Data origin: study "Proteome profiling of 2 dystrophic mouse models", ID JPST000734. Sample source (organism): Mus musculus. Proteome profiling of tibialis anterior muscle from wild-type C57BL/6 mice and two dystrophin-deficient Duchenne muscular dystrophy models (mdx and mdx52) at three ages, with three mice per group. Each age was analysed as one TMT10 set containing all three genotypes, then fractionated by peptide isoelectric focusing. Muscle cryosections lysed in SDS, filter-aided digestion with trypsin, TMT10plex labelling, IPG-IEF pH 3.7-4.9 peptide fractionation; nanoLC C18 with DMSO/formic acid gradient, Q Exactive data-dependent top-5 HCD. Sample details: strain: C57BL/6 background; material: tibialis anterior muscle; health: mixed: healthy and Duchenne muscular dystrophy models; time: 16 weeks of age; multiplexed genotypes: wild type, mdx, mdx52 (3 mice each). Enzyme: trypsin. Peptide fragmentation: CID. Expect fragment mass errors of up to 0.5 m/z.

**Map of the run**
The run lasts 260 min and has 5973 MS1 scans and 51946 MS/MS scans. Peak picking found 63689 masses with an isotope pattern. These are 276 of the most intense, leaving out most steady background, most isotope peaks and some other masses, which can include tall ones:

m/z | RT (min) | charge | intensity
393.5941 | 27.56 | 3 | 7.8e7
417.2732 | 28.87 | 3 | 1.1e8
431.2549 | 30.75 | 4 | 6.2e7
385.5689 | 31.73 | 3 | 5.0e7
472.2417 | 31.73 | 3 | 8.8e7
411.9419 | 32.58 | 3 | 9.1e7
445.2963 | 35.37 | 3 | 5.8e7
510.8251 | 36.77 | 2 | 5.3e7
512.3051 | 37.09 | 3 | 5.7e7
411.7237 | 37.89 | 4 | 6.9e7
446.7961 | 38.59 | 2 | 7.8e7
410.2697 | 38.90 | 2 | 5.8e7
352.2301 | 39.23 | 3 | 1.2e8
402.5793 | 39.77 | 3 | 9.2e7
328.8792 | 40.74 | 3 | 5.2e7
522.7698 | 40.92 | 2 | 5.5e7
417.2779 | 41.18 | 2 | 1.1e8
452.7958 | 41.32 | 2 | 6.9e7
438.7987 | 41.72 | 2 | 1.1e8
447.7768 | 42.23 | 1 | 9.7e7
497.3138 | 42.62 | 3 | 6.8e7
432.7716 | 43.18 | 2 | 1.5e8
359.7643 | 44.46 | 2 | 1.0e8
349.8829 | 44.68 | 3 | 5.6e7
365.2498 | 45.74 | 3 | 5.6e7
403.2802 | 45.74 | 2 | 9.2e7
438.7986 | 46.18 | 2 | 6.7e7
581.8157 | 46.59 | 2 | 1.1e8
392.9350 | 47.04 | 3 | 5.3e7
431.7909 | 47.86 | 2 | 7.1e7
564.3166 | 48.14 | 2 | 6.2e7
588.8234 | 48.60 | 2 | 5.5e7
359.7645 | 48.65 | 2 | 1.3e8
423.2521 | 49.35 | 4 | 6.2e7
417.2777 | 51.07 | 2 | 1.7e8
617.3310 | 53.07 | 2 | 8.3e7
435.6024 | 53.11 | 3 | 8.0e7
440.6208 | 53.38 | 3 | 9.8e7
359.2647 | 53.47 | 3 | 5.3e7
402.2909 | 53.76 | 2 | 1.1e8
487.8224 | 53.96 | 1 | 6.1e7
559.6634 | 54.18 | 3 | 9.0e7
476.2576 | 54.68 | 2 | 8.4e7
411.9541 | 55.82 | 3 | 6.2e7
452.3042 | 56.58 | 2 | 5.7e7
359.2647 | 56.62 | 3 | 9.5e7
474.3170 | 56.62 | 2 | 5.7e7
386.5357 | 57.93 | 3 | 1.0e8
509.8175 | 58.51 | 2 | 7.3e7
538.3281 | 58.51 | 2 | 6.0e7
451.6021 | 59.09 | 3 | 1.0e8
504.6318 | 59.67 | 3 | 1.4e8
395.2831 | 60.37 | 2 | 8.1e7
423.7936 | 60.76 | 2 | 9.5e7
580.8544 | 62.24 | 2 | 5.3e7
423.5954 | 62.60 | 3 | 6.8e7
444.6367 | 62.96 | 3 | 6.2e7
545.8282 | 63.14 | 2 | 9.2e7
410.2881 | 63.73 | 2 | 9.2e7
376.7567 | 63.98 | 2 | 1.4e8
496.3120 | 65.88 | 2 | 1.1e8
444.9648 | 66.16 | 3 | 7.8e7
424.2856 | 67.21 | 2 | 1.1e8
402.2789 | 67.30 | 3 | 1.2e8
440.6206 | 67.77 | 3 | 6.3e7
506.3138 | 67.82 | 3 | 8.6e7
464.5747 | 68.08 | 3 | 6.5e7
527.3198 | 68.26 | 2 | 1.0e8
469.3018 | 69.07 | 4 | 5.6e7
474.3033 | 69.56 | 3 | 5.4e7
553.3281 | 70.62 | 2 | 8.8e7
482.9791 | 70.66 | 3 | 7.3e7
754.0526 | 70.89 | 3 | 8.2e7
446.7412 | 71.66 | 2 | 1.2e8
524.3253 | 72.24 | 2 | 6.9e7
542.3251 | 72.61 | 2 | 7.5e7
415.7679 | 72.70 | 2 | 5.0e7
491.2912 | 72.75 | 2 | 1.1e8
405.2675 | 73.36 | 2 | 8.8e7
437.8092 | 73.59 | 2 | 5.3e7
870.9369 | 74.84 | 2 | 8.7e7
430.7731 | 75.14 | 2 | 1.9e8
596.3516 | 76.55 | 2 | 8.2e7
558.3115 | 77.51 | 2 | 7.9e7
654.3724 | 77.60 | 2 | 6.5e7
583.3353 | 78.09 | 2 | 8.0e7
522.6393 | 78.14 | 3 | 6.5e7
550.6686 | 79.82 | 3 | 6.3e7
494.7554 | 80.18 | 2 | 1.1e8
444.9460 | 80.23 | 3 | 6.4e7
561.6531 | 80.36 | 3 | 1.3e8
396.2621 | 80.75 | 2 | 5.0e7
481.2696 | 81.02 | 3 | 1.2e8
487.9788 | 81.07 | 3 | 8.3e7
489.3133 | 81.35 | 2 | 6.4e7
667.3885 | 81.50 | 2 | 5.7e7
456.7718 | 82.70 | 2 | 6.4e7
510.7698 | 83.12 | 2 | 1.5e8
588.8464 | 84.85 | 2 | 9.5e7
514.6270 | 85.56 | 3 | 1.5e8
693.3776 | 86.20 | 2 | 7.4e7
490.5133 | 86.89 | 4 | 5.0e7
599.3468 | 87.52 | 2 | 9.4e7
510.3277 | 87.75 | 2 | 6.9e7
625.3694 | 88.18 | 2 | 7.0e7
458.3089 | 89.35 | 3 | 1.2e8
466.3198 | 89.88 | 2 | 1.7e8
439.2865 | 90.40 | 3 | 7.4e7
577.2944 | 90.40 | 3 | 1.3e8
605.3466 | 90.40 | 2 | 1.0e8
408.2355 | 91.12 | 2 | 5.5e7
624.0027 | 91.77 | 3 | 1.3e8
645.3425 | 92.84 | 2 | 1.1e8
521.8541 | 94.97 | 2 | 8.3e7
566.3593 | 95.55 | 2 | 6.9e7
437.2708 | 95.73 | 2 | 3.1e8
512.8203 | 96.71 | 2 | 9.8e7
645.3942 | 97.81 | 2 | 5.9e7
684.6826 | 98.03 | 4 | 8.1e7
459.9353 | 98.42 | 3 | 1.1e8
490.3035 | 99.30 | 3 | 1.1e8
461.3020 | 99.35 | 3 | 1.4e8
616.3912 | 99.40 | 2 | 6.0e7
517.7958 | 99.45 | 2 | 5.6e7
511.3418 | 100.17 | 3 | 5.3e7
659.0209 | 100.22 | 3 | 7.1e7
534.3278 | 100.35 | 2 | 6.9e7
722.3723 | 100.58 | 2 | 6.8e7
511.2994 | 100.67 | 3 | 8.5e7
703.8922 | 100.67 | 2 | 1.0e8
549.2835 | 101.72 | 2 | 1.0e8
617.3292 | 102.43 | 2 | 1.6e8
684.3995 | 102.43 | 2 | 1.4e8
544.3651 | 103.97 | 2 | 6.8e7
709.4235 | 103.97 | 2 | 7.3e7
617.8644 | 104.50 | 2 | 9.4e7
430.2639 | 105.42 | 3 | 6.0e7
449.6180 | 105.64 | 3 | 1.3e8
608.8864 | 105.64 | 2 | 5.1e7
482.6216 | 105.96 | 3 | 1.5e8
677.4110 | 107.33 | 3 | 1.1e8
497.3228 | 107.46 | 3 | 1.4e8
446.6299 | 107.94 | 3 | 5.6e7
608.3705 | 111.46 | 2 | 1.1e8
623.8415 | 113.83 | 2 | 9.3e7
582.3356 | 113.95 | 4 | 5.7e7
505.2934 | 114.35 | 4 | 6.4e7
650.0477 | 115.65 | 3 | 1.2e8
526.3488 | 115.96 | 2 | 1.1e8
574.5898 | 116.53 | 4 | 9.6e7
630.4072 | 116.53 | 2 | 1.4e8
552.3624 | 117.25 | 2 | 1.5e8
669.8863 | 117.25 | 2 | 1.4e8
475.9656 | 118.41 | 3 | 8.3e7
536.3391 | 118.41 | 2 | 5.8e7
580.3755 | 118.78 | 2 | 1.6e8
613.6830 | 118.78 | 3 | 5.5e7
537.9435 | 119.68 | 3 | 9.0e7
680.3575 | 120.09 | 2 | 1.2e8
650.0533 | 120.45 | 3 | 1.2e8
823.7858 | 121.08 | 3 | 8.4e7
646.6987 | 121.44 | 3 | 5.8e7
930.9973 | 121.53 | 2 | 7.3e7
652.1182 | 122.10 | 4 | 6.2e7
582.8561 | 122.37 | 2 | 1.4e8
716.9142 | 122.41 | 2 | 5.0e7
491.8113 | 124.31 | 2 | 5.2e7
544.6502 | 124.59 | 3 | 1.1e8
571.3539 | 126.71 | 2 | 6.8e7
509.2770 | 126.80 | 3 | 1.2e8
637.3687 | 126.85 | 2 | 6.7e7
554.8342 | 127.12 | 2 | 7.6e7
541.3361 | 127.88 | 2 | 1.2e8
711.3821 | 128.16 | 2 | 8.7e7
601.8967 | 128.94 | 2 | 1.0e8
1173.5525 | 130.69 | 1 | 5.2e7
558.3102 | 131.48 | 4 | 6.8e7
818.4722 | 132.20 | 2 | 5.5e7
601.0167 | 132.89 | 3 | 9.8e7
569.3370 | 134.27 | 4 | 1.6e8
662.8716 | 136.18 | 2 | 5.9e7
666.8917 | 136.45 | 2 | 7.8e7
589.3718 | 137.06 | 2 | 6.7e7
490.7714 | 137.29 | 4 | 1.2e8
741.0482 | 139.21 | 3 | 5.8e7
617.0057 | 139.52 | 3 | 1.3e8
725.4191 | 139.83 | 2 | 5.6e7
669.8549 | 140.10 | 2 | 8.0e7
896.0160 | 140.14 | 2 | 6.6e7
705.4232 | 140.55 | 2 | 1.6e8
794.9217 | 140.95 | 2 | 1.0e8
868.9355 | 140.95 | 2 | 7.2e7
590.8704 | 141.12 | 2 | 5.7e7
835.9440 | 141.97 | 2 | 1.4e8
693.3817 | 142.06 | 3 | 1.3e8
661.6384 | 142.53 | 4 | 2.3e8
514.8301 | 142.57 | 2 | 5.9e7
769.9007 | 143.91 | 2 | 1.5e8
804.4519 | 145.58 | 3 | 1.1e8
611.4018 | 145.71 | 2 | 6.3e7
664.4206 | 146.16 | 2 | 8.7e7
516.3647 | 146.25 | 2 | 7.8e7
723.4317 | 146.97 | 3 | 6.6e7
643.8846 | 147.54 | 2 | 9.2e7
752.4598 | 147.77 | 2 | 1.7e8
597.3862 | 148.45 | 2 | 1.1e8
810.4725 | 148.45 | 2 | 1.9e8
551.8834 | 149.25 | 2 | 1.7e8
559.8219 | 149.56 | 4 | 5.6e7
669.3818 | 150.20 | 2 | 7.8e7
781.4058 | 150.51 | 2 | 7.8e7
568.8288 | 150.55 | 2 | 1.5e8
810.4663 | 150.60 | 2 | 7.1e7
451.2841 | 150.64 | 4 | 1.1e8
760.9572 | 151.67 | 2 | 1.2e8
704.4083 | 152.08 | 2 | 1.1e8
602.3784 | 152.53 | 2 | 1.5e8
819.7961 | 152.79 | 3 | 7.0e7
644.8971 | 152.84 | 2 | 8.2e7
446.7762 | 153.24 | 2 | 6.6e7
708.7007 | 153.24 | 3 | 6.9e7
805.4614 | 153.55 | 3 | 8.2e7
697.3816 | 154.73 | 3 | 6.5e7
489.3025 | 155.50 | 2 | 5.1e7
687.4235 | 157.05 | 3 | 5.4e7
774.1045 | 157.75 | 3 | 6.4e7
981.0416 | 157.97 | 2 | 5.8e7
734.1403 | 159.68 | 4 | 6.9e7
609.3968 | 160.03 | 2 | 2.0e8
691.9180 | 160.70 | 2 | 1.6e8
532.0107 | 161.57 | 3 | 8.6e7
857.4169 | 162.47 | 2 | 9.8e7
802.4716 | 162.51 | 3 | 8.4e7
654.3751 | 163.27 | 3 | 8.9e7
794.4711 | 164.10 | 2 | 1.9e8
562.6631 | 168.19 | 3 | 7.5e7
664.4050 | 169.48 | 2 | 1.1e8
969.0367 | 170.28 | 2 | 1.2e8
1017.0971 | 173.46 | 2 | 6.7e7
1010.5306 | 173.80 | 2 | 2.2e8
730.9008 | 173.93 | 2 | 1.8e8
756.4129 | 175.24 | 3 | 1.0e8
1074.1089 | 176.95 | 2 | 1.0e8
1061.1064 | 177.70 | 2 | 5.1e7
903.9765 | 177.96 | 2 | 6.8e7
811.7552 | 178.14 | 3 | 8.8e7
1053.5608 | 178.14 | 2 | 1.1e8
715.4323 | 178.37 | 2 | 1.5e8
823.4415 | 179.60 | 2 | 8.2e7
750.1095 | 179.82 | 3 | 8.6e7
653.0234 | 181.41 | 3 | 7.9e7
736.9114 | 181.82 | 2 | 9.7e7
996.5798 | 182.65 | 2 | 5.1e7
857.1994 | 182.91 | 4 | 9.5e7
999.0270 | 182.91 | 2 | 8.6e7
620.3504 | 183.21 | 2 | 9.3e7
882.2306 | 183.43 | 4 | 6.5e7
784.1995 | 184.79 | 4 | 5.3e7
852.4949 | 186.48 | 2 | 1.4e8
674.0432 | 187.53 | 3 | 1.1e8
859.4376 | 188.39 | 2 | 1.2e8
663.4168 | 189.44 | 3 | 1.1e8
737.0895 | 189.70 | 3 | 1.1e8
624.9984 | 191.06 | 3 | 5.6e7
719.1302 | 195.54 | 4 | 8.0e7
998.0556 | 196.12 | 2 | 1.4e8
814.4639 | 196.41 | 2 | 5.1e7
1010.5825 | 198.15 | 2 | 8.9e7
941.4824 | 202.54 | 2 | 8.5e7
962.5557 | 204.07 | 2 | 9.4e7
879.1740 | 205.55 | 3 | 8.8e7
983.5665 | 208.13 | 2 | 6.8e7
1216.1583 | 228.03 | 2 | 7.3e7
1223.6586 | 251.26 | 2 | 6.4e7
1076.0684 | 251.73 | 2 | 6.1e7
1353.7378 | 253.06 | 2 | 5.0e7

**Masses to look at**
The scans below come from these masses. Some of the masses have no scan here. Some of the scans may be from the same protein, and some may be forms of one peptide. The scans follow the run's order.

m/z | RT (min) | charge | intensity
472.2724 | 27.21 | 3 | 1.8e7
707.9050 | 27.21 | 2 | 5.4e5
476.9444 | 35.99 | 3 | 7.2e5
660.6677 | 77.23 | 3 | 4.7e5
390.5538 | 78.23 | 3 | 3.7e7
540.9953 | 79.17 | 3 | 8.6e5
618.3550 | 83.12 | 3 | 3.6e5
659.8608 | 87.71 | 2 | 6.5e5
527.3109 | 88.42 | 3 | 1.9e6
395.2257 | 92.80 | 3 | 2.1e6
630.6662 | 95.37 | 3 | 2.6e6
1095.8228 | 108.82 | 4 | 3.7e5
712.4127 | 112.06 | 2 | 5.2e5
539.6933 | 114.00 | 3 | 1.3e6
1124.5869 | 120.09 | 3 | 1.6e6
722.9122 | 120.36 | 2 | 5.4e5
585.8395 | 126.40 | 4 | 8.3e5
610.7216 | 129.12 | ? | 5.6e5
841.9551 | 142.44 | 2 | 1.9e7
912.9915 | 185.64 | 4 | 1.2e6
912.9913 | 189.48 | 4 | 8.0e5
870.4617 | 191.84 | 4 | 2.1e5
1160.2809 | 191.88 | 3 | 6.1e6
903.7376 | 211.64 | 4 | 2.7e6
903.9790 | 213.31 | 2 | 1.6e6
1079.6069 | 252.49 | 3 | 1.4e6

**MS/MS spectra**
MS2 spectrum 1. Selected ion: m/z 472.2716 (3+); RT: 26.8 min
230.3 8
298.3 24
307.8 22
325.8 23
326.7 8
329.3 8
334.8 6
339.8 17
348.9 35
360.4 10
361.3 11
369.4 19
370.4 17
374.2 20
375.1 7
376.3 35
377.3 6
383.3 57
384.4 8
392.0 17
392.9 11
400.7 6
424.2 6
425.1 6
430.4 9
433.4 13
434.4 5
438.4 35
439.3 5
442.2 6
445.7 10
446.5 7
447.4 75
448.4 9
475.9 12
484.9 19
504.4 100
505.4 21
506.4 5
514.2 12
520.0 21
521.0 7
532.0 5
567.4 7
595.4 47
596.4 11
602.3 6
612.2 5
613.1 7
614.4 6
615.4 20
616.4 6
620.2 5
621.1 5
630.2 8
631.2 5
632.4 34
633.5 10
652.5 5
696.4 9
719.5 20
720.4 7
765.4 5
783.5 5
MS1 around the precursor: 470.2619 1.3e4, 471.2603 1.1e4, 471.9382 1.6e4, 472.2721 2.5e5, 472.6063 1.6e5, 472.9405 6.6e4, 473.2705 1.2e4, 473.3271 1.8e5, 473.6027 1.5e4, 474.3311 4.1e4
Candidate sequences: {"(tmt)-VEHTSQGAK(tmt)": "near certain"}
What each peak is:
298.3: b3++
329.3: b1
339.8: b4-H2O++
348.9: b4++
360.4: y5++
376.3: y1
377.3: y1 iso1
383.3: b5-H2O++
430.4: a2 or y2-NH3
447.4: y2
448.4: y2 iso1
475.9: b7-H2O++
484.9: b7++
504.4: y3
505.4: y3 iso1
567.4: a3
595.4: b3
596.4: b3 iso1
615.4: y4-NH3
616.4: y4-NH3 iso1
632.4: y4
633.5: y4 iso1
696.4: b4
719.5: y5
720.4: y5 iso1
765.4: b5-H2O
783.5: b5

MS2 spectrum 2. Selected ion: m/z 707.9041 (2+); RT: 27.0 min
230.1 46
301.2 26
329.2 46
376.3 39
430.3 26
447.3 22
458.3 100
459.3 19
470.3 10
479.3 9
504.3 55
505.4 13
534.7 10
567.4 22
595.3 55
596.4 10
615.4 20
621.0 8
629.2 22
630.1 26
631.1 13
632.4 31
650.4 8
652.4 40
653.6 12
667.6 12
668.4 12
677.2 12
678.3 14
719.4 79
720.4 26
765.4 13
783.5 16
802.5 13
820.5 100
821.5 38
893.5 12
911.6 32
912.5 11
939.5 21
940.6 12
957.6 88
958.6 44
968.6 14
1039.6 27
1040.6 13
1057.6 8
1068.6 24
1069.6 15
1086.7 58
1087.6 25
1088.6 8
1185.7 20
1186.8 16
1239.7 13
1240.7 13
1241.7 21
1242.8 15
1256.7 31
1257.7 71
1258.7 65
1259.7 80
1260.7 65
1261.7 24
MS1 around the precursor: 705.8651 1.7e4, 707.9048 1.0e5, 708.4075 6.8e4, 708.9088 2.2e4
The same neutral mass as scan 1, at another charge and at about the same time. Recurring here: scan 1's b1, b3, b5, y1, y2, y3, y4 and y5.
Candidate sequences: {"(tmt)-VEHTSQGAK(tmt)": "near certain"}
What each peak is:
301.2: a1
329.2: b1
376.3: y1
430.3: a2 or y2-NH3
447.3: y2
458.3: b2
459.3: b2 iso1
479.3: y7++
504.3: y3
505.4: y3 iso1
567.4: a3
595.3: b3
596.4: b3 iso1
615.4: y4-NH3
632.4: y4
719.4: y5
720.4: y5 iso1
765.4: b5-H2O
783.5: b5
802.5: y6-H2O
820.5: y6
821.5: y6 iso1
893.5: b6-H2O
911.6: b6
912.5: b6 iso1
939.5: y7-H2O
957.6: y7
958.6: y7 iso1
968.6: b7
1039.6: b8
1040.6: b8 iso1
1068.6: y8-H2O
1086.7: y8
1087.6: y8 iso1

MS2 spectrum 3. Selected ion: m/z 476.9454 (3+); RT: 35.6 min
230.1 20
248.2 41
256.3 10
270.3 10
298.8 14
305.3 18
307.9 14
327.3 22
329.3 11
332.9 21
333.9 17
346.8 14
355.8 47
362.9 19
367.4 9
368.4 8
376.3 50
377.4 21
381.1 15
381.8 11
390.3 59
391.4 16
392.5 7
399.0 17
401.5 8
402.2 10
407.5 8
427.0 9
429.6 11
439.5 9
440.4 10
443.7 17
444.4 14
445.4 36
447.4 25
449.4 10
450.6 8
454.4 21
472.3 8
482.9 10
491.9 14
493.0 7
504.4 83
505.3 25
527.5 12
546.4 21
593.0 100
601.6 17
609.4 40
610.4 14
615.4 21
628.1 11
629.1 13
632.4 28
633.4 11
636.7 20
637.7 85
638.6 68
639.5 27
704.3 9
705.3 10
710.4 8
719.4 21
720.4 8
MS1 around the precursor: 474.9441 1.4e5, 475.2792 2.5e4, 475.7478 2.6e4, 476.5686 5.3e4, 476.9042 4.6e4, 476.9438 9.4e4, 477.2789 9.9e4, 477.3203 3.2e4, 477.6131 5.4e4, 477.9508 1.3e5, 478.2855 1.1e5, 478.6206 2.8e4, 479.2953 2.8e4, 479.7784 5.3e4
Relative to scan 2, the neutral mass is about 14.02 Da heavier. Shared peaks include scan 2's b1, y1, y2, y3, y4 and y5. Moved by the same mass: scan 2's b2 to 472.3, b3 to 609.4.
Candidate sequences: {"(tmt)-VE(me)HTSQGAK(tmt)": "very likely"}
What each peak is:
305.3: b3++
329.3: b1
355.8: b4++
376.3: y1
390.3: b5-H2O++
447.4: y2
472.3: b2
491.9: b7++
504.4: y3
505.3: y3 iso1
527.5: b8++
609.4: b3
610.4: b3 iso1
632.4: y4
633.4: y4 iso1
710.4: b4
719.4: y5
720.4: y5 iso1

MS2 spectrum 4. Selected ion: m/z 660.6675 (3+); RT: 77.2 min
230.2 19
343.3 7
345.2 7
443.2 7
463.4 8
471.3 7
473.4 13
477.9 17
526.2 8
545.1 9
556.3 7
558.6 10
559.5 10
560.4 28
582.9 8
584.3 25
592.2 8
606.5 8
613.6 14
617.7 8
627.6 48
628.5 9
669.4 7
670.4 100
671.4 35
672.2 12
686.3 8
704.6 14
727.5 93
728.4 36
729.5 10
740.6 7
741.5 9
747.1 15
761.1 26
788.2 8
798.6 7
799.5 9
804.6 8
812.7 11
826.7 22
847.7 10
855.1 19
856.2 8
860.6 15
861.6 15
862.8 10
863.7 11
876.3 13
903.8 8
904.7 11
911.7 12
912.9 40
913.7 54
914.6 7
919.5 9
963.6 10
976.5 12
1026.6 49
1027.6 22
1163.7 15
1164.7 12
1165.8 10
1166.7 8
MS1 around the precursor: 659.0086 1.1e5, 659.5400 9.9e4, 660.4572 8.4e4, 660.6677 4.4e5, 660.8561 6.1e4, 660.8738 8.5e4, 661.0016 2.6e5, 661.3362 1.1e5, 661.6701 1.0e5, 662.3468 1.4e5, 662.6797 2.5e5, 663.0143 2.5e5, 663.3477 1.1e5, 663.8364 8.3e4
Candidate sequences: {"(tmt)-GPNGDAGRP(ox)GEPGLMGPR": "very likely"}
What each peak is:
443.2: y4-NH3
477.9: b8++
556.3: y5-NH3
592.2: y11++
627.6: b11++
670.4: b5
671.4: b5 iso1
704.6: b13++ or y14-H2O++
727.5: y7
728.4: y7 iso1
741.5: b6
761.1: b14++
798.6: b7
826.7: b15++
847.7: y17++
855.1: b16++
903.8: b17++
913.7: y9
914.6: y9 iso1
1026.6: y10
1027.6: y10 iso1

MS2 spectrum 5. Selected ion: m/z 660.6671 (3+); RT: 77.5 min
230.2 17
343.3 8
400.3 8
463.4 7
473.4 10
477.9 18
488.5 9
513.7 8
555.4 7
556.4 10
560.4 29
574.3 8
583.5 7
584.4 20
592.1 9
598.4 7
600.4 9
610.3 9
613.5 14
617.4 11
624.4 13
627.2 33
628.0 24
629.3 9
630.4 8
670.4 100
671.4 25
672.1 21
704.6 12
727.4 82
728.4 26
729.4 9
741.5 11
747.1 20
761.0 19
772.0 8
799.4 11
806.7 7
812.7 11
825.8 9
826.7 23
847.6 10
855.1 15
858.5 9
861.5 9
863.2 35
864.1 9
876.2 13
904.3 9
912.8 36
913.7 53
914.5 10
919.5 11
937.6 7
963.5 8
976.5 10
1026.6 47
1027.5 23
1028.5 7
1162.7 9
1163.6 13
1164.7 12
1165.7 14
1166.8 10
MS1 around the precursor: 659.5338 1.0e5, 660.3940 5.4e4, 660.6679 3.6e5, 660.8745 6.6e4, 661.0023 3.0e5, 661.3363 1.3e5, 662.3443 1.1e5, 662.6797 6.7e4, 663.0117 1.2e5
Same precursor as scan 4 and at about the same time. Recurring here: scan 4's b14++, b15++, b16++, y7, y9, y10, y11++ and y17++.
Candidate sequences: {"(tmt)-GPNGDAGRP(ox)GEPGLMGPR": "very likely"}
What each peak is:
477.9: b8++
513.7: y10++
556.4: y5-NH3
592.1: y11++
627.2: b11++
670.4: b5
671.4: b5 iso1
704.6: b13++ or y14-H2O++
727.4: y7
728.4: y7 iso1
741.5: b6
761.0: b14++
826.7: b15++
847.6: y17++
855.1: b16++
913.7: y9
914.5: y9 iso1
937.6: b8-NH3
1026.6: y10
1027.5: y10 iso1

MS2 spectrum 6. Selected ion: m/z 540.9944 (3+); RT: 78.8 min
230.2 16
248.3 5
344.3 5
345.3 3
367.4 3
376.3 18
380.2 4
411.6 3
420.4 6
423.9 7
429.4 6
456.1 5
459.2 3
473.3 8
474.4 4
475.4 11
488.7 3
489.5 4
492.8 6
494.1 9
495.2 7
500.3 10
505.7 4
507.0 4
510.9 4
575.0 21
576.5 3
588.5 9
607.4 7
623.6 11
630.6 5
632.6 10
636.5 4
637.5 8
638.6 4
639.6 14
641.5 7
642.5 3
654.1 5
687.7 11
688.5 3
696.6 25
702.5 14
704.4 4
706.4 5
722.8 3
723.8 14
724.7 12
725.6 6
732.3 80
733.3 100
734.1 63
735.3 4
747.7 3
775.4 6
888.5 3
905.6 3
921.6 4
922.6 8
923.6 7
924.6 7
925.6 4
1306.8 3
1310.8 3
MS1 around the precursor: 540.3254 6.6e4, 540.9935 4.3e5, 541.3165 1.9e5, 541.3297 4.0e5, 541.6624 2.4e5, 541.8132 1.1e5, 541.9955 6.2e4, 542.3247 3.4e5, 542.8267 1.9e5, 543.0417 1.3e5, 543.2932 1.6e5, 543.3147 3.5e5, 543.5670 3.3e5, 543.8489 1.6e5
Candidate sequences: {"(tmt)-NEC(cam)AAIK(tmt)K(tmt)": "near certain"}
What each peak is:
344.3: b1
367.4: y2++
376.3: y1
423.9: y3++
473.3: b2
575.0: y6++
623.6: b7++
639.6: y7++
704.4: b4
733.3: y2
775.4: b5
888.5: b6

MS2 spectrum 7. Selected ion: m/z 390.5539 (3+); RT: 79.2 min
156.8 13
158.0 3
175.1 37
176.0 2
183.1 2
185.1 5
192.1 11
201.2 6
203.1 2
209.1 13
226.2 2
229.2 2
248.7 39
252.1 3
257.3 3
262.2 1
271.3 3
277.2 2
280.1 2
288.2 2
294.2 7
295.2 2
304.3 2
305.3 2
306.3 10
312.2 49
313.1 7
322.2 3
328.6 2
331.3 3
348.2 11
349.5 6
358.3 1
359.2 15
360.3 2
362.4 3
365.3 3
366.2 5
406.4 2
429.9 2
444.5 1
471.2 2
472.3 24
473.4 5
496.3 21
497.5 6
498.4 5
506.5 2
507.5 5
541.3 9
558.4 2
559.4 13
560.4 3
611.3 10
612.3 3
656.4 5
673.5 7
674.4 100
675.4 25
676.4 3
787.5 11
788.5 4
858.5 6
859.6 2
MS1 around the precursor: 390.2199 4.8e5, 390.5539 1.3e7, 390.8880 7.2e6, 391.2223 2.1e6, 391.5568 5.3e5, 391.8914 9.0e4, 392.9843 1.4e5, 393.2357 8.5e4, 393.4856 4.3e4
Candidate sequences: {"(tmt)-ELSDIAHR": "near certain"}
What each peak is:
156.8: y2++
175.1: y1
192.1: y3++
248.7: y4++
294.2: y2-H2O
306.3: y5++
312.2: y2
331.3: a1
359.2: b1
360.3: b1 iso1
365.3: y3-H2O
366.2: y3-NH3
472.3: b2
473.4: b2 iso1
496.3: y4
497.5: y4 iso1
541.3: b3-H2O
559.4: b3
560.4: b3 iso1
611.3: y5
612.3: y5 iso1
674.4: b4
675.4: b4 iso1
787.5: b5
788.5: b5 iso1
858.5: b6
859.6: b6 iso1

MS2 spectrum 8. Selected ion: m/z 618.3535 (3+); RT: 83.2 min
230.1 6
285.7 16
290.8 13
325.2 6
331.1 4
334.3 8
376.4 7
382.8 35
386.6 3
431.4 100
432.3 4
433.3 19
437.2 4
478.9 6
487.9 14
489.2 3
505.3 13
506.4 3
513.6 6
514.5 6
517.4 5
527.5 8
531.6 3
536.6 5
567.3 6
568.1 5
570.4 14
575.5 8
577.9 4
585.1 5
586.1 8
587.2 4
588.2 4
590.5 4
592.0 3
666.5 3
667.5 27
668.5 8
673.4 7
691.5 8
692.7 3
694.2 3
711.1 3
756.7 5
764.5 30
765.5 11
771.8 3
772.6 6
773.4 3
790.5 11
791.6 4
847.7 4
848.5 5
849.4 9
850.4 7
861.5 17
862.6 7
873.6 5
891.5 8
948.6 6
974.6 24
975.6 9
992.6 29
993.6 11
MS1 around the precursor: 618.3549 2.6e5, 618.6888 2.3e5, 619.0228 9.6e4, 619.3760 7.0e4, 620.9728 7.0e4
Candidate sequences: {"(tmt)-TSVSSVTTPPPHGK(tmt)": "near certain"}
What each peak is:
285.7: y3++
376.4: y1
382.8: y5++
431.4: y6++
433.3: y2
487.9: b8-H2O++
517.4: b3
570.4: y3
667.5: y4
668.5: y4 iso1
673.4: b5-H2O
691.5: b5
692.7: b5 iso1
711.1: b12++
764.5: y5
765.5: y5 iso1
790.5: b6
791.6: b6 iso1
861.5: y6
862.6: y6 iso1
891.5: b7
974.6: b8-H2O
975.6: b8-H2O iso1
992.6: b8
993.6: b8 iso1

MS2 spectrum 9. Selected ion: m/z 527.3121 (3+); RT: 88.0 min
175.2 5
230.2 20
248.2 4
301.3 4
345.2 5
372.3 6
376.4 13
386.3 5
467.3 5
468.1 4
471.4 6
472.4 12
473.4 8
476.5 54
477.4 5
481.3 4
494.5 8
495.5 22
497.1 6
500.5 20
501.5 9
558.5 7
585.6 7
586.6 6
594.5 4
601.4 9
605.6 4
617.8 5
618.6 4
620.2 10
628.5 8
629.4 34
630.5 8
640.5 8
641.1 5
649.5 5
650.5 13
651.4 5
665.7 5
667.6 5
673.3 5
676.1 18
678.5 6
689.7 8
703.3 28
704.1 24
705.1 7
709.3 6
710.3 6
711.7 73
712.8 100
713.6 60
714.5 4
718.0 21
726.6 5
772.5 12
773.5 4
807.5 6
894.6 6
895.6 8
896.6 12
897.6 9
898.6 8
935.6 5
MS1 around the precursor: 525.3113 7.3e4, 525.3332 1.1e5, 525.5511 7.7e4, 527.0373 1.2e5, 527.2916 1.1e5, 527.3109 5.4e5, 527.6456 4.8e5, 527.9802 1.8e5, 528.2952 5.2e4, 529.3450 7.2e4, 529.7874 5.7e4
Candidate sequences: {"(tmt)-AAQEE(me)YIK(tmt)R": "very likely"}
What each peak is:
175.2: y1
301.3: b1
372.3: b2
472.4: a3
476.5: y5++
500.5: b3
501.5: b3 iso1
628.5: y3-NH3
629.4: b4
630.5: b4 iso1
640.5: y8++
772.5: b5
773.5: b5 iso1
935.6: b6

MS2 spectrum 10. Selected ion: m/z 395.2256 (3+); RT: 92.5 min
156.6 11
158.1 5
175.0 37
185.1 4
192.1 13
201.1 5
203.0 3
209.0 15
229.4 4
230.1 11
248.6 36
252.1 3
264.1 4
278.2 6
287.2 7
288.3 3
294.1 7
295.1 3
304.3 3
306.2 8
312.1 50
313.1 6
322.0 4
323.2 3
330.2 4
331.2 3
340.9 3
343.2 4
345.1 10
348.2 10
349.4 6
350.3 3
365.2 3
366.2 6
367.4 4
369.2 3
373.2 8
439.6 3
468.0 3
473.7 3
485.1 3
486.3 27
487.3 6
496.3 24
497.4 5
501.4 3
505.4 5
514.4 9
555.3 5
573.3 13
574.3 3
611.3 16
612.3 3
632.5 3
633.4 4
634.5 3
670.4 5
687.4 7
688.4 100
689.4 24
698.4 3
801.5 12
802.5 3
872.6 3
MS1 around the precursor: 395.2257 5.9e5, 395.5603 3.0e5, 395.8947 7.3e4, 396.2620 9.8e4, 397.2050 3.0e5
Against scan 7, the neutral mass is about 14.02 Da heavier. The peaks in common include scan 7's y1, y2, y2++, y3++, y4, y4++, y5 and y5++. Moved by the same mass: scan 7's b1 to 373.2, b2 to 486.3, b3 to 573.3, b4 to 688.4, b5 to 801.5.
Candidate sequences: {"(tmt)-E(me)LSDIAHR": "very likely"}
What each peak is:
156.6: y2++
158.1: y1-NH3
175.0: y1
192.1: y3++
248.6: y4++
294.1: y2-H2O
306.2: y5++
312.1: y2
345.1: b4++ or a1
365.2: y3-H2O
366.2: y3-NH3
373.2: b1
486.3: b2
487.3: b2 iso1
496.3: y4
497.4: y4 iso1
505.4: b7++
555.3: b3-H2O
573.3: b3
574.3: b3 iso1
611.3: y5
612.3: y5 iso1
670.4: b4-H2O
688.4: b4
689.4: b4 iso1
698.4: y6
801.5: b5
802.5: b5 iso1
872.6: b6

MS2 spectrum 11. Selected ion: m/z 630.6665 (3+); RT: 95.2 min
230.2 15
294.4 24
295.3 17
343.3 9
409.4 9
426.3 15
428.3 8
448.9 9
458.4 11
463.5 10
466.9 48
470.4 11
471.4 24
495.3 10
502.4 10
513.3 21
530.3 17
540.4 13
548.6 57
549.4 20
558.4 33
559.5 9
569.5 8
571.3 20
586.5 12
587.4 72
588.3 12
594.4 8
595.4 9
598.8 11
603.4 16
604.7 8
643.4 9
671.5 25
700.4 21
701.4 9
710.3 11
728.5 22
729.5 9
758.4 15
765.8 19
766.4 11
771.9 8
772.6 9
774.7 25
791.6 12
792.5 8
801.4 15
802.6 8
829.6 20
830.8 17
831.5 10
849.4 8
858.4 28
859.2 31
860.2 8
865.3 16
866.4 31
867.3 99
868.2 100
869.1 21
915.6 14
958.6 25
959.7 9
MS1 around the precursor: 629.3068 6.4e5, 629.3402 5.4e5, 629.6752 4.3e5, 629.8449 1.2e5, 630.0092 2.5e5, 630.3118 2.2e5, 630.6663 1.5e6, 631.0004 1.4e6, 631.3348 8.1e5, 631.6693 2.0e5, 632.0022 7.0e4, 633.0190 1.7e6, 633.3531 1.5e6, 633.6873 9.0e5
Candidate sequences: {"(tmt)-LQSIGTENTEE(me)NRR": "likely", "(tmt)-LQSIGTENTE(me)ENRR": "long shot", "(tmt)-LQSIGTENTEENR(me)R": "long shot"}
What each peak is (first sequence):
343.3: b1
428.3: y3-NH3
466.9: y7++
471.4: b2
540.4: b3-H2O
558.4: b3
559.5: b3 iso1
587.4: b9++
671.5: b4
728.5: b5
729.5: b5 iso1
774.7: y13++
801.4: y6-NH3
802.6: y6-NH3 iso1
829.6: b6
958.6: b7
959.7: b7 iso1

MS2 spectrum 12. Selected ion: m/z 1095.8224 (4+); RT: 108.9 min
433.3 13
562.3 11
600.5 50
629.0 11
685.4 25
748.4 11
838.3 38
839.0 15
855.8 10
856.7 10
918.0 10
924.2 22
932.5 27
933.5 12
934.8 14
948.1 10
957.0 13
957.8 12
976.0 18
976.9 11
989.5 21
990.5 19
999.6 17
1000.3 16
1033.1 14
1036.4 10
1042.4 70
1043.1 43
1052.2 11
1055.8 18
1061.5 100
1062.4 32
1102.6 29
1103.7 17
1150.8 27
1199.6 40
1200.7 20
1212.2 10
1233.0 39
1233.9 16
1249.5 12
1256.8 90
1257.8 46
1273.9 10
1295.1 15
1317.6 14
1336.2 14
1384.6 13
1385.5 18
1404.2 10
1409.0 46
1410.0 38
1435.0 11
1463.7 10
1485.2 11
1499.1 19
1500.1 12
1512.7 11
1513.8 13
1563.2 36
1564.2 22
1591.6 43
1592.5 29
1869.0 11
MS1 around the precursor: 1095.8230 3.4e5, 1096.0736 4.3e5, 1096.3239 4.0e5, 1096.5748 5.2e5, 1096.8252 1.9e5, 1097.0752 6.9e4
Candidate sequences: {"(tmt)-GLVGEP(ox)GPAGSK(tmt)GESGNK(tmt)GEP(ox)GSVGAQGPP(ox)GPSGEEGK(tmt)": "long shot"}
What each peak is:
433.3: y2
562.3: y3
600.5: y10++
629.0: y11++
685.4: b5
748.4: y5
838.3: b20+++
924.2: b23+++
932.5: y7
933.5: y7 iso1
957.0: b24+++
976.0: b25+++ or b17-H2O++
989.5: y8
999.6: y19++ or b26+++
1042.4: b27+++
1061.5: b28+++
1102.6: y9
1103.7: y9 iso1
1199.6: y10
1200.7: y10 iso1
1233.0: y33+++
1256.8: b20++ or y11
1273.9: b35+++
1385.5: b23++
1435.0: b24++
1463.7: b25++
1499.1: b26++
1512.7: y14
1513.8: y14 iso1
1563.2: b27++
1591.6: b28++
1869.0: y18

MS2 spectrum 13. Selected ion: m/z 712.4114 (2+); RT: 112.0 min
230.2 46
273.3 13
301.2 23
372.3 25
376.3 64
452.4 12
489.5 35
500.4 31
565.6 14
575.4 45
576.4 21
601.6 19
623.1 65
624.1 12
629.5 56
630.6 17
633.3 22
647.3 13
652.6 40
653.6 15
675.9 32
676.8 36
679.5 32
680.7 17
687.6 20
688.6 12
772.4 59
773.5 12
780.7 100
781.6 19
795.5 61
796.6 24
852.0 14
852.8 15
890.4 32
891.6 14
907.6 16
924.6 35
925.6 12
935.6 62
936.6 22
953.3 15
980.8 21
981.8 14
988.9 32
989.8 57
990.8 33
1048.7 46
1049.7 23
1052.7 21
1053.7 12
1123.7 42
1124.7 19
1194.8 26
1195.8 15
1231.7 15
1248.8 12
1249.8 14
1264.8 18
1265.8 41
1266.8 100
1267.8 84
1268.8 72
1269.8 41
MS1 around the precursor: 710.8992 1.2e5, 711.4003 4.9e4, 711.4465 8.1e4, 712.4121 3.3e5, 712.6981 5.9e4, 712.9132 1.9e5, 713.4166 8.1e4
Compared with scan 9, this peptide measures about 156.11 Da lighter. The peaks in common include scan 9's b1, b2, b3, b4, b5 and b6.
Candidate sequences: {"(tmt)-AAQEE(me)YIK(tmt)": "very likely"}
What each peak is:
273.3: a1
301.2: b1
372.3: b2
376.3: y1
489.5: y2
500.4: b3
629.5: b4
630.6: b4 iso1
652.6: y3
653.6: y3 iso1
772.4: b5
773.5: b5 iso1
795.5: y4
796.6: y4 iso1
907.6: y5-NH3 or a6
924.6: y5
925.6: y5 iso1
935.6: b6
936.6: b6 iso1
1048.7: b7
1049.7: b7 iso1
1052.7: y6
1053.7: y6 iso1
1123.7: y7
1124.7: y7 iso1

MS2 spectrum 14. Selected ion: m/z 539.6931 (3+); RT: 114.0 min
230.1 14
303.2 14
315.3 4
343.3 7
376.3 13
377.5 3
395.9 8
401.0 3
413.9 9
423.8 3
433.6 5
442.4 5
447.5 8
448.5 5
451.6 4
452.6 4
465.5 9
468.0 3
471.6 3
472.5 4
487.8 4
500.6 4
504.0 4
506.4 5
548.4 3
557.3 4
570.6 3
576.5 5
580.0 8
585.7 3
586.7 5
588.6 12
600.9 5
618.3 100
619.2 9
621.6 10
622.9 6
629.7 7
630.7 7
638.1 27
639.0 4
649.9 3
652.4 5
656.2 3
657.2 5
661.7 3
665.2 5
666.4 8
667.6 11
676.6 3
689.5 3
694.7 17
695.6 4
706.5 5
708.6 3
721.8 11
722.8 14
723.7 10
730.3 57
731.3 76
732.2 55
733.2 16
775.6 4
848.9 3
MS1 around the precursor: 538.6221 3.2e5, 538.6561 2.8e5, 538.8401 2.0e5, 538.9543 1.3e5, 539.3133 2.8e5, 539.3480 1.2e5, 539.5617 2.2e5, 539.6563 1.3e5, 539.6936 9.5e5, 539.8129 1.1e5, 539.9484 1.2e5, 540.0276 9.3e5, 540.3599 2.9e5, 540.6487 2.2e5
Candidate sequences: {"(tmt)-GATLAALGK(tmt)K(tmt)": "very likely"}
What each peak is:
230.1: b3++
376.3: y1
580.0: y7++
621.6: b9++ or y8-H2O++

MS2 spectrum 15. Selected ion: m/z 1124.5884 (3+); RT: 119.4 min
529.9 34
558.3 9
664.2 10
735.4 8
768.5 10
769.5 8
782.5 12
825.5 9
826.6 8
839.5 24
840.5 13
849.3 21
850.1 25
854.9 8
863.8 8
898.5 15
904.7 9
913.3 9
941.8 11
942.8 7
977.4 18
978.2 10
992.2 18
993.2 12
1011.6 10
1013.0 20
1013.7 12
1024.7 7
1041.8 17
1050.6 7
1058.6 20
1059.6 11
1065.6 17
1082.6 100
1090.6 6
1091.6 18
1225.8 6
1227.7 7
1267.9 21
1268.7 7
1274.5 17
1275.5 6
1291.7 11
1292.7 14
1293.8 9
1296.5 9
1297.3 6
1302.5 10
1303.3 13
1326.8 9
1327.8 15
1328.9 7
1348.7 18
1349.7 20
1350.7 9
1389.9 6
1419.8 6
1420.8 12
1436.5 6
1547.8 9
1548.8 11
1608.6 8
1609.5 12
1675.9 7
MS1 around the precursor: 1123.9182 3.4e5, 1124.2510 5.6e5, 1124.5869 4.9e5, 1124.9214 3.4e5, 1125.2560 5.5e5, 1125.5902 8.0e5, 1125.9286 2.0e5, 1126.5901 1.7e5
Candidate sequences: {"(tmt)-GP(ox)K(tmt)GENGIVGPTGSVGAAGPSGPNGPP(ox)GPVGSR": "long shot", "(tmt)-GPK(tmt)GENGIVGP(ox)TGSVGAAGPSGPNGPP(ox)GPVGSR": "long shot"}
What each peak is (first sequence):
664.2: b9++
782.5: y8
839.5: y9
840.5: y9 iso1
863.8: b14++
913.3: b15++
941.8: b16++
977.4: b17++
1013.0: b18++
1050.6: y11
1090.6: y12-NH3
1227.7: b8
1291.7: y14
1326.8: b9
1348.7: y15
1419.8: y16
1547.8: y18

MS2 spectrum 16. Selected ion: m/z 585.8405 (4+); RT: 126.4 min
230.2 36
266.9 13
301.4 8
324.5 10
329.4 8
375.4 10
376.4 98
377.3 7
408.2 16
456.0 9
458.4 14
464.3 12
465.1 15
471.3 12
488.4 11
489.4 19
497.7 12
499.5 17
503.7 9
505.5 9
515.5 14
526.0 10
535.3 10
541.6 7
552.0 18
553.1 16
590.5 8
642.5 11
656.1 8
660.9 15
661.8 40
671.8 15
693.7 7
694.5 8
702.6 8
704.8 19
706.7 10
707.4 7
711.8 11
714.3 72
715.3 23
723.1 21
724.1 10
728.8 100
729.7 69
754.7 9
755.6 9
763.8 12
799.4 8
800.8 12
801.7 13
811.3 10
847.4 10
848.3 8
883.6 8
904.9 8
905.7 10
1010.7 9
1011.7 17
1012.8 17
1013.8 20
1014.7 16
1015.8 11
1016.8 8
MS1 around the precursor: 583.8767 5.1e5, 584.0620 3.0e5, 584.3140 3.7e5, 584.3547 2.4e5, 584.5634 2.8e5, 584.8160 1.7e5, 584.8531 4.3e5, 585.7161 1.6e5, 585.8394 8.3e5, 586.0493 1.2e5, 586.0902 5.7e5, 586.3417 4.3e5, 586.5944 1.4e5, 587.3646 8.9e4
Candidate sequences: {"(tmt)-EVGRGSYGVVYEAVIRK(tmt)": "toss-up"}
What each peak is:
376.4: y1
377.3: y1 iso1
458.4: b2
515.5: b3
661.8: y16+++
728.8: b5
754.7: b12-H2O++ or y11-H2O++
763.8: b12++ or y11++
799.4: b13++

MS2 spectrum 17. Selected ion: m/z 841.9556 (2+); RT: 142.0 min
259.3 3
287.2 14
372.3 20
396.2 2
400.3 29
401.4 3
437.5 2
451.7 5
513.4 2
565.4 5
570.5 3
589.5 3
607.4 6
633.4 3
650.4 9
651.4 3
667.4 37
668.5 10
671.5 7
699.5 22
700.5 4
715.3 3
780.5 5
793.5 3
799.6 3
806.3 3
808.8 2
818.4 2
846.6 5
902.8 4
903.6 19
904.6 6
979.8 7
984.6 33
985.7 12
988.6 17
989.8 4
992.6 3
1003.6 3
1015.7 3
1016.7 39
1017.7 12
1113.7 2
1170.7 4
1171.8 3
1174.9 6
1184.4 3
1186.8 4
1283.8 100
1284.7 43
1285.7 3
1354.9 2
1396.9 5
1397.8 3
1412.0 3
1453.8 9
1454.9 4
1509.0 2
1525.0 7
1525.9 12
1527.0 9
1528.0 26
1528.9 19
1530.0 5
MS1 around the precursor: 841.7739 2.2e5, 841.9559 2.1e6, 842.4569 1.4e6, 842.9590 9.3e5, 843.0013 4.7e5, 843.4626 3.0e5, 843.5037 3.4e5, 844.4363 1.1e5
Candidate sequences: {"(tmt)-GLP(ox)GEFGLP(ox)GPAGPR": "likely"}
What each peak is:
259.3: a1
287.2: b1
372.3: a2
400.3: y4 or b2
513.4: b3
570.5: b4
650.4: y7-NH3
651.4: y7-NH3 iso1
667.4: y7
668.5: y7 iso1
671.5: a5
699.5: b5
700.5: b5 iso1
780.5: y8
846.6: b6
903.6: b7
904.6: b7 iso1
984.6: y10
985.7: y10 iso1
988.6: a8
1016.7: b8
1017.7: b8 iso1
1113.7: y11
1170.7: y12
1171.8: y12 iso1
1186.8: b10
1283.8: y13 or b11
1354.9: b12
1396.9: y14
1397.8: y14 iso1
1412.0: b13
1509.0: b14

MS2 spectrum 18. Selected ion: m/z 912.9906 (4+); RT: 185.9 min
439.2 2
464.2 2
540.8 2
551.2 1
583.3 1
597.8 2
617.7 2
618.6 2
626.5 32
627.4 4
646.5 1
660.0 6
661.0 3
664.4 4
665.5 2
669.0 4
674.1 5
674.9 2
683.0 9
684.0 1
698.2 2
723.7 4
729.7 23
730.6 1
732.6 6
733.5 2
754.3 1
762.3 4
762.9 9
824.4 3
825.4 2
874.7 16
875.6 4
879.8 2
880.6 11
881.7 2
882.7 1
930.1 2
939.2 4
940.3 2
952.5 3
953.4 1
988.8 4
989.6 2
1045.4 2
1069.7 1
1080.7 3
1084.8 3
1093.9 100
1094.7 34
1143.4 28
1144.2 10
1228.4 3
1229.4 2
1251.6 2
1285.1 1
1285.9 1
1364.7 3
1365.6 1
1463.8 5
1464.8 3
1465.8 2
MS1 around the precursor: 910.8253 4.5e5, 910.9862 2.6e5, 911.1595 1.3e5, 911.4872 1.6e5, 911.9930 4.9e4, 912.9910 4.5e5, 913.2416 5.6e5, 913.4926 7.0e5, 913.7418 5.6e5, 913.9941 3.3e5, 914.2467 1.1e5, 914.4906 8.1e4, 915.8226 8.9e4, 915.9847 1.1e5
Candidate sequences: {"(tmt)-YASIC(cam)QQNGIVPIVEPE(me)ILPDGDHDLK(tmt)R": "likely", "(tmt)-YASIC(cam)QQNGIVPIVE(me)PEILPDGDHDLK(tmt)R": "long shot"}
What each peak is (first sequence):
540.8: b7++
626.5: y14+++ or b9++
664.4: b4
665.5: b4 iso1
683.0: b10++
729.7: y17+++
762.9: y18+++
824.4: b5
825.4: b5 iso1
874.7: y13++
880.6: y5-NH3
881.7: y5-NH3 iso1
930.1: y14-H2O++
939.2: y14++
952.5: b6
953.4: b6 iso1
988.8: y15++
1045.4: y16++
1080.7: b7
1093.9: y17++
1143.4: y18++
1228.4: y20++
1251.6: b9
1364.7: b10
1365.6: b10 iso1
1463.8: b11
1464.8: b11 iso1

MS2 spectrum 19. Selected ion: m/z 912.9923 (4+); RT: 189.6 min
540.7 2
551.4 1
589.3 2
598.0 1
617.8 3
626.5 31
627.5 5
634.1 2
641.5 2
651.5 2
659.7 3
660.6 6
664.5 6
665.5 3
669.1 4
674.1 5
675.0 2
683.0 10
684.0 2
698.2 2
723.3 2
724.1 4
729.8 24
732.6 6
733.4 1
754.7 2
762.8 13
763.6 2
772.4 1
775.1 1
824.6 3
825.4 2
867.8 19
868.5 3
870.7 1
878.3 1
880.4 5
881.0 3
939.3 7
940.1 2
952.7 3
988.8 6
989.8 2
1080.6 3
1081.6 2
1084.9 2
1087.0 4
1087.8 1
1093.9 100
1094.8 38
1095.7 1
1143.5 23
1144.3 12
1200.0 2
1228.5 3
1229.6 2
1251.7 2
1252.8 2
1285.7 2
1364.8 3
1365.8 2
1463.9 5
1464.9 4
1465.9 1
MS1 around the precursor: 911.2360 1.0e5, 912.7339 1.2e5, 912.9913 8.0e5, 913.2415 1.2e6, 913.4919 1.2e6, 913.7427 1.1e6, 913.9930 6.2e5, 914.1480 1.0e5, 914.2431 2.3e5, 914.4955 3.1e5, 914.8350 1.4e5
Candidate sequences: {"(tmt)-YASIC(cam)QQNGIVPIVE(me)PEILPDGDHDLK(tmt)R": "likely", "(tmt)-YASIC(cam)QQNGIVPIVEPE(me)ILPDGDHDLK(tmt)R": "long shot"}
What each peak is (first sequence):
626.5: y14+++ or b9++
664.5: b4
665.5: b4 iso1
683.0: b10++
729.8: y17+++
762.8: y18+++
824.6: b5
867.8: y13++
939.3: y14++
952.7: b6
988.8: y15++
1080.6: b7
1081.6: b7 iso1
1093.9: y17++
1143.5: y18++
1228.5: y20++
1364.8: b10
1365.8: b10 iso1
1463.9: b11
1464.9: b11 iso1

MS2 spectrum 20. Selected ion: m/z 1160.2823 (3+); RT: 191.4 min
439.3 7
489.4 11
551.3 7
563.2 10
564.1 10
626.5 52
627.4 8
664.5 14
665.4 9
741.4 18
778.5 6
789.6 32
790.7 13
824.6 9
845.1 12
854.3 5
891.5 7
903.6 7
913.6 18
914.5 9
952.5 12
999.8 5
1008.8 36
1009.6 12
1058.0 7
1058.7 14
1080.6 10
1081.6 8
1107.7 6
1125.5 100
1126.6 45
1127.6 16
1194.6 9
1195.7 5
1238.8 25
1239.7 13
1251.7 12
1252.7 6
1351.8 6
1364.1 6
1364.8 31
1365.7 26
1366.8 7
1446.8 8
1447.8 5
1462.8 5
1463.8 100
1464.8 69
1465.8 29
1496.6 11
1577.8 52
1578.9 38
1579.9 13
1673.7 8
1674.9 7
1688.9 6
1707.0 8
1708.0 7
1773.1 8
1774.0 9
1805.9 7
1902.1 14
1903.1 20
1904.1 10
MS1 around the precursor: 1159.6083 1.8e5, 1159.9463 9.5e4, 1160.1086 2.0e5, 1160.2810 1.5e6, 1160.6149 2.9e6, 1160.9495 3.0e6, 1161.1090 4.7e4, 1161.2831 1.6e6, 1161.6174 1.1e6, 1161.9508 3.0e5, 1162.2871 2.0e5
Candidate sequences: {"(tmt)-YASIC(cam)QQNGIVPIVEPEILPDGDHDLK(tmt)": "near certain"}
What each peak is:
489.4: y2
551.3: b3
626.5: b9++
664.5: b4
741.4: y4
789.6: y12++
824.6: b5
845.1: y13-H2O++
854.3: y13++
903.6: y14++
913.6: y6
914.5: y6 iso1
952.5: b6
1008.8: y16++
1058.0: y17++
1080.6: b7
1081.6: b7 iso1
1107.7: y8-H2O
1125.5: y8
1126.6: y8 iso1
1194.6: b8
1195.7: b8 iso1
1238.8: y9
1239.7: y9 iso1
1251.7: b9
1252.7: b9 iso1
1351.8: y10
1364.8: b10
1365.7: b10 iso1
1446.8: b11-NH3
1447.8: b11-NH3 iso1
1462.8: y11-H2O
1463.8: b11
1464.8: b11 iso1
1577.8: y12
1578.9: y12 iso1
1673.7: b13
1674.9: b13 iso1
1688.9: y13-H2O
1707.0: y13
1708.0: y13 iso1
1773.1: b14
1774.0: b14 iso1
1805.9: y14
1902.1: b15
1903.1: b15 iso1

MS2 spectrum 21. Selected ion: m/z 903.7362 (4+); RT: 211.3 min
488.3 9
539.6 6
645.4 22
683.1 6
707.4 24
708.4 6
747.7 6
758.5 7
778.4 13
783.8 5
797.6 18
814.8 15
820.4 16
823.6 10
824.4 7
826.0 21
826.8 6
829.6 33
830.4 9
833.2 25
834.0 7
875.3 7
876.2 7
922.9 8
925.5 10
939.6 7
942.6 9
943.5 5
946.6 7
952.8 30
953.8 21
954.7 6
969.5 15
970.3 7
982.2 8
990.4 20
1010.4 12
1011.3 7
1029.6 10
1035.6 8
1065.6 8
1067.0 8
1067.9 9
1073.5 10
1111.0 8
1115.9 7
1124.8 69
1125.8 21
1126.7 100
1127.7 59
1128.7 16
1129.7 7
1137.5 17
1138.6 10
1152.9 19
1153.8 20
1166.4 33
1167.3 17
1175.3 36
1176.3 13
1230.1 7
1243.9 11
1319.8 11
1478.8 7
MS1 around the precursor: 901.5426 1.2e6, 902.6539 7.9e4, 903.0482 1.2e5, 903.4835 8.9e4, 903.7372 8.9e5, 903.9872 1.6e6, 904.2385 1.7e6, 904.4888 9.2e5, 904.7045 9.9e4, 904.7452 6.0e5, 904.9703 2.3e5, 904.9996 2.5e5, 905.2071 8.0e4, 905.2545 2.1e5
Candidate sequences: {"(tmt)-TNFDAFPDK(tmt)VAIQLNDTHPSLAIPELMR": "near certain"}
What each peak is:
645.4: y5
683.1: y12++
707.4: b4
708.4: b4 iso1
758.5: y6
778.4: b5
797.6: y14++ or b10++
826.0: y20+++
829.6: y7
833.2: b11++
925.5: b6
942.6: y8
943.5: y8 iso1
969.5: y24+++
1010.4: y18++ or b14++
1029.6: y9
1065.6: b25+++
1067.0: b15++
1124.8: b16++
1126.7: y10
1127.7: y10 iso1
1137.5: b8
1138.6: b8 iso1
1166.4: b17-H2O++
1175.3: b17++
1243.9: b18++

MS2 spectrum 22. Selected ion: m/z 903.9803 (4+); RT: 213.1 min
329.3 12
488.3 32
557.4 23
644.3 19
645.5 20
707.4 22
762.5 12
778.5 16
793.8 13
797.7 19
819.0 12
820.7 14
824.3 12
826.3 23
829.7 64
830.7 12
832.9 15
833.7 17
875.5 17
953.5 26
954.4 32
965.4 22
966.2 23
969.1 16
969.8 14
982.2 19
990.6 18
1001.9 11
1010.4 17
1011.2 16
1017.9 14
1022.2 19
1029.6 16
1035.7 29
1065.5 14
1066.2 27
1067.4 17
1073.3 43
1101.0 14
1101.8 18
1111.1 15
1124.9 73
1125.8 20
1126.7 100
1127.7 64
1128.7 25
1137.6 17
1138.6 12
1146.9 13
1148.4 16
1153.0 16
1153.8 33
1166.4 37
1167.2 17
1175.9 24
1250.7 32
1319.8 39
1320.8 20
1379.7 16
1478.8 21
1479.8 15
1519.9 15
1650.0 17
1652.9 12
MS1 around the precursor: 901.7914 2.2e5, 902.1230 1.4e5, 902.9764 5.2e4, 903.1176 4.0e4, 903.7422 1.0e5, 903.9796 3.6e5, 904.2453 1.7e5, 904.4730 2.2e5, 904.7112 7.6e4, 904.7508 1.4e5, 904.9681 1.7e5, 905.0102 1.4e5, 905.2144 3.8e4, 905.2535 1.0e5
Against scan 21, the neutral mass is about 0.98 Da heavier. Recurring here: that scan's b5, b8, b16++, y5, y7, y9, y10 and y24+++.
Candidate sequences: {"(tmt)-TNFDAFPDK(tmt)VAIQLN(deam)DTHPSLAIPELMR": "very likely", "(tmt)-TNFDAFPDK(tmt)VAIQ(deam)LNDTHPSLAIPELMR": "long shot"}
What each peak is (first sequence):
645.5: y5
707.4: b4
778.5: b5
797.7: b10++
829.7: y7
830.7: y7 iso1
966.2: y17-H2O++
969.8: y24+++
990.6: b23+++
1010.4: b14++
1029.6: y9
1124.9: b16++
1126.7: y10
1127.7: y10 iso1
1137.6: b8
1138.6: b8 iso1
1175.9: b17++

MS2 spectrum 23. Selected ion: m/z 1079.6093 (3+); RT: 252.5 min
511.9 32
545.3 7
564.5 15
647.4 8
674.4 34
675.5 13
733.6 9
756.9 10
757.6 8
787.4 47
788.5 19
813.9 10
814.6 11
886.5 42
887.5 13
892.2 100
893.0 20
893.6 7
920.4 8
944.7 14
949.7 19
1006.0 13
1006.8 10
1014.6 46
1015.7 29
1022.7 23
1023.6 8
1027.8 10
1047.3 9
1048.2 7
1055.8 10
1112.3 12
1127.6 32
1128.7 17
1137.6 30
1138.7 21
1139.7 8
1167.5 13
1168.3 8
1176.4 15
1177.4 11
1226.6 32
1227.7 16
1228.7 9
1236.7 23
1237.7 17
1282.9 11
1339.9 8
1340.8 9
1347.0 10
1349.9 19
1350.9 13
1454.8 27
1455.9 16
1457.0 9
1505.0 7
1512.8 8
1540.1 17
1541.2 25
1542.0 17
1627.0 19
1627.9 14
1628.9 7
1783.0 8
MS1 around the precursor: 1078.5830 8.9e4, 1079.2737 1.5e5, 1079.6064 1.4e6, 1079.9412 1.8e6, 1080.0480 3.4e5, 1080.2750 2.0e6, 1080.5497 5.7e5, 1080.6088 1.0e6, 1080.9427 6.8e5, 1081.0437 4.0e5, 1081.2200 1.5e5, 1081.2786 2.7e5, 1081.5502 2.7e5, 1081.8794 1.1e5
Candidate sequences: {"(tmt)-SEVELVQIVIDGVNYLVDC(cam)EK(tmt)K(tmt)": "near certain"}
What each peak is:
511.9: y4++
545.3: b3
564.5: b8++
674.4: b4
675.5: b4 iso1
733.6: y2
756.9: b12++ or y8++
787.4: b5
788.5: b5 iso1
886.5: b6
887.5: b6 iso1
892.2: y11++
944.7: b15++
949.7: y12++
1006.0: y13++
1014.6: b7
1015.7: b7 iso1
1022.7: y4
1023.6: y4 iso1
1055.8: y14++
1112.3: y15++
1127.6: b8
1128.7: b8 iso1
1137.6: y5
1138.7: y5 iso1
1176.4: y16++
1226.6: b9
1227.7: b9 iso1
1236.7: y6
1237.7: y6 iso1
1339.9: b10
1347.0: y19++
1349.9: y7
1350.9: y7 iso1
1454.8: b11
1455.9: b11 iso1
1512.8: y8
1627.0: y9
1627.9: y9 iso1
1783.0: y11

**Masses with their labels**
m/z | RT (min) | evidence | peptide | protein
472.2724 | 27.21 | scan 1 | (tmt)-VEHTSQGAK(tmt) | Pygm
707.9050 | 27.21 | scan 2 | (tmt)-VEHTSQGAK(tmt) | Pygm
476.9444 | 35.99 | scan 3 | (tmt)-VE(me)HTSQGAK(tmt) | Pygm
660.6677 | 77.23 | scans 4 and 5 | (tmt)-GPNGDAGRP(ox)GEPGLMGPR | Col1a2
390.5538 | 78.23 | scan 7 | (tmt)-ELSDIAHR | Aldoa
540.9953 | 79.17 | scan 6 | (tmt)-NEC(cam)AAIK(tmt)K(tmt) | Smyd1
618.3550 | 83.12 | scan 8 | (tmt)-TSVSSVTTPPPHGK(tmt) | Cacnb1
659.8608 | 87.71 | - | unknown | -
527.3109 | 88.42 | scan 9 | (tmt)-AAQEE(me)YIK(tmt)R | Aldoa
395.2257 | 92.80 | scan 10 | (tmt)-E(me)LSDIAHR | Aldoa
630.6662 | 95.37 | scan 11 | (tmt)-LQSIGTENTEE(me)NRR (site uncertain) | Aldoa
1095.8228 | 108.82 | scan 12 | (tmt)-GLVGEP(ox)GPAGSK(tmt)GESGNK(tmt)GEP(ox)GSVGAQGPP(ox)GPSGEEGK(tmt) (only a guess) | Col1a2, if the peptide is right
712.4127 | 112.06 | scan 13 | (tmt)-AAQEE(me)YIK(tmt) | Aldoa
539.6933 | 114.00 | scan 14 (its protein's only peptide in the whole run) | (tmt)-GATLAALGK(tmt)K(tmt) | Klhdc7b (rests on one peptide)
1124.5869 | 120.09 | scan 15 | (tmt)-GP(ox)K(tmt)GENGIVGPTGSVGAAGPSGPNGPP(ox)GPVGSR (only a guess) | Col1a2, if the peptide is right
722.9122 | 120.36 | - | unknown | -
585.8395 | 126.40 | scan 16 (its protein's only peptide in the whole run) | (tmt)-EVGRGSYGVVYEAVIRK(tmt) (only a guess) | Pdik1l, if the peptide is right (rests on one peptide)
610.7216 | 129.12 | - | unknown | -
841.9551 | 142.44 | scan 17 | (tmt)-GLP(ox)GEFGLP(ox)GPAGPR (uncertain) | Col1a2, if the peptide is right
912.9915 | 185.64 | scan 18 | (tmt)-YASIC(cam)QQNGIVPIVEPE(me)ILPDGDHDLK(tmt)R (uncertain) | Aldoa (or a close relative), if the peptide is right
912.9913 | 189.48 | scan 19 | (tmt)-YASIC(cam)QQNGIVPIVE(me)PEILPDGDHDLK(tmt)R (site uncertain) | Aldoa (or a close relative)
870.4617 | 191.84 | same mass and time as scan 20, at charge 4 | (tmt)-YASIC(cam)QQNGIVPIVEPEILPDGDHDLK(tmt) | Aldoa (or a close relative)
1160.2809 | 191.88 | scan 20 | (tmt)-YASIC(cam)QQNGIVPIVEPEILPDGDHDLK(tmt) | Aldoa (or a close relative)
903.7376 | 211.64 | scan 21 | (tmt)-TNFDAFPDK(tmt)VAIQLNDTHPSLAIPELMR | Pygm
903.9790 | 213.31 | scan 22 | (tmt)-TNFDAFPDK(tmt)VAIQLN(deam)DTHPSLAIPELMR (site uncertain) | Pygm
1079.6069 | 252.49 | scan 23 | (tmt)-SEVELVQIVIDGVNYLVDC(cam)EK(tmt)K(tmt) | Ckmt2

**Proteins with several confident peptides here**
- Scans 1, 2, 3, 21 and 22: 2 peptides of Glycogen phosphorylase, muscle form (Pygm, Q9WUB3). These scans cover residues 207-215 and 325-352 of its 842 residues.
- Scans 7, 9, 10, 11, 13, 19 and 20: 6 peptides of Fructose-bisphosphate aldolase A (Aldoa, P05064). These scans cover residues 15-22, 44-57, 174-201 and 323-331 of its 364 residues. 2 of the peptides could also come from a close relative. Scan 18 may belong here too.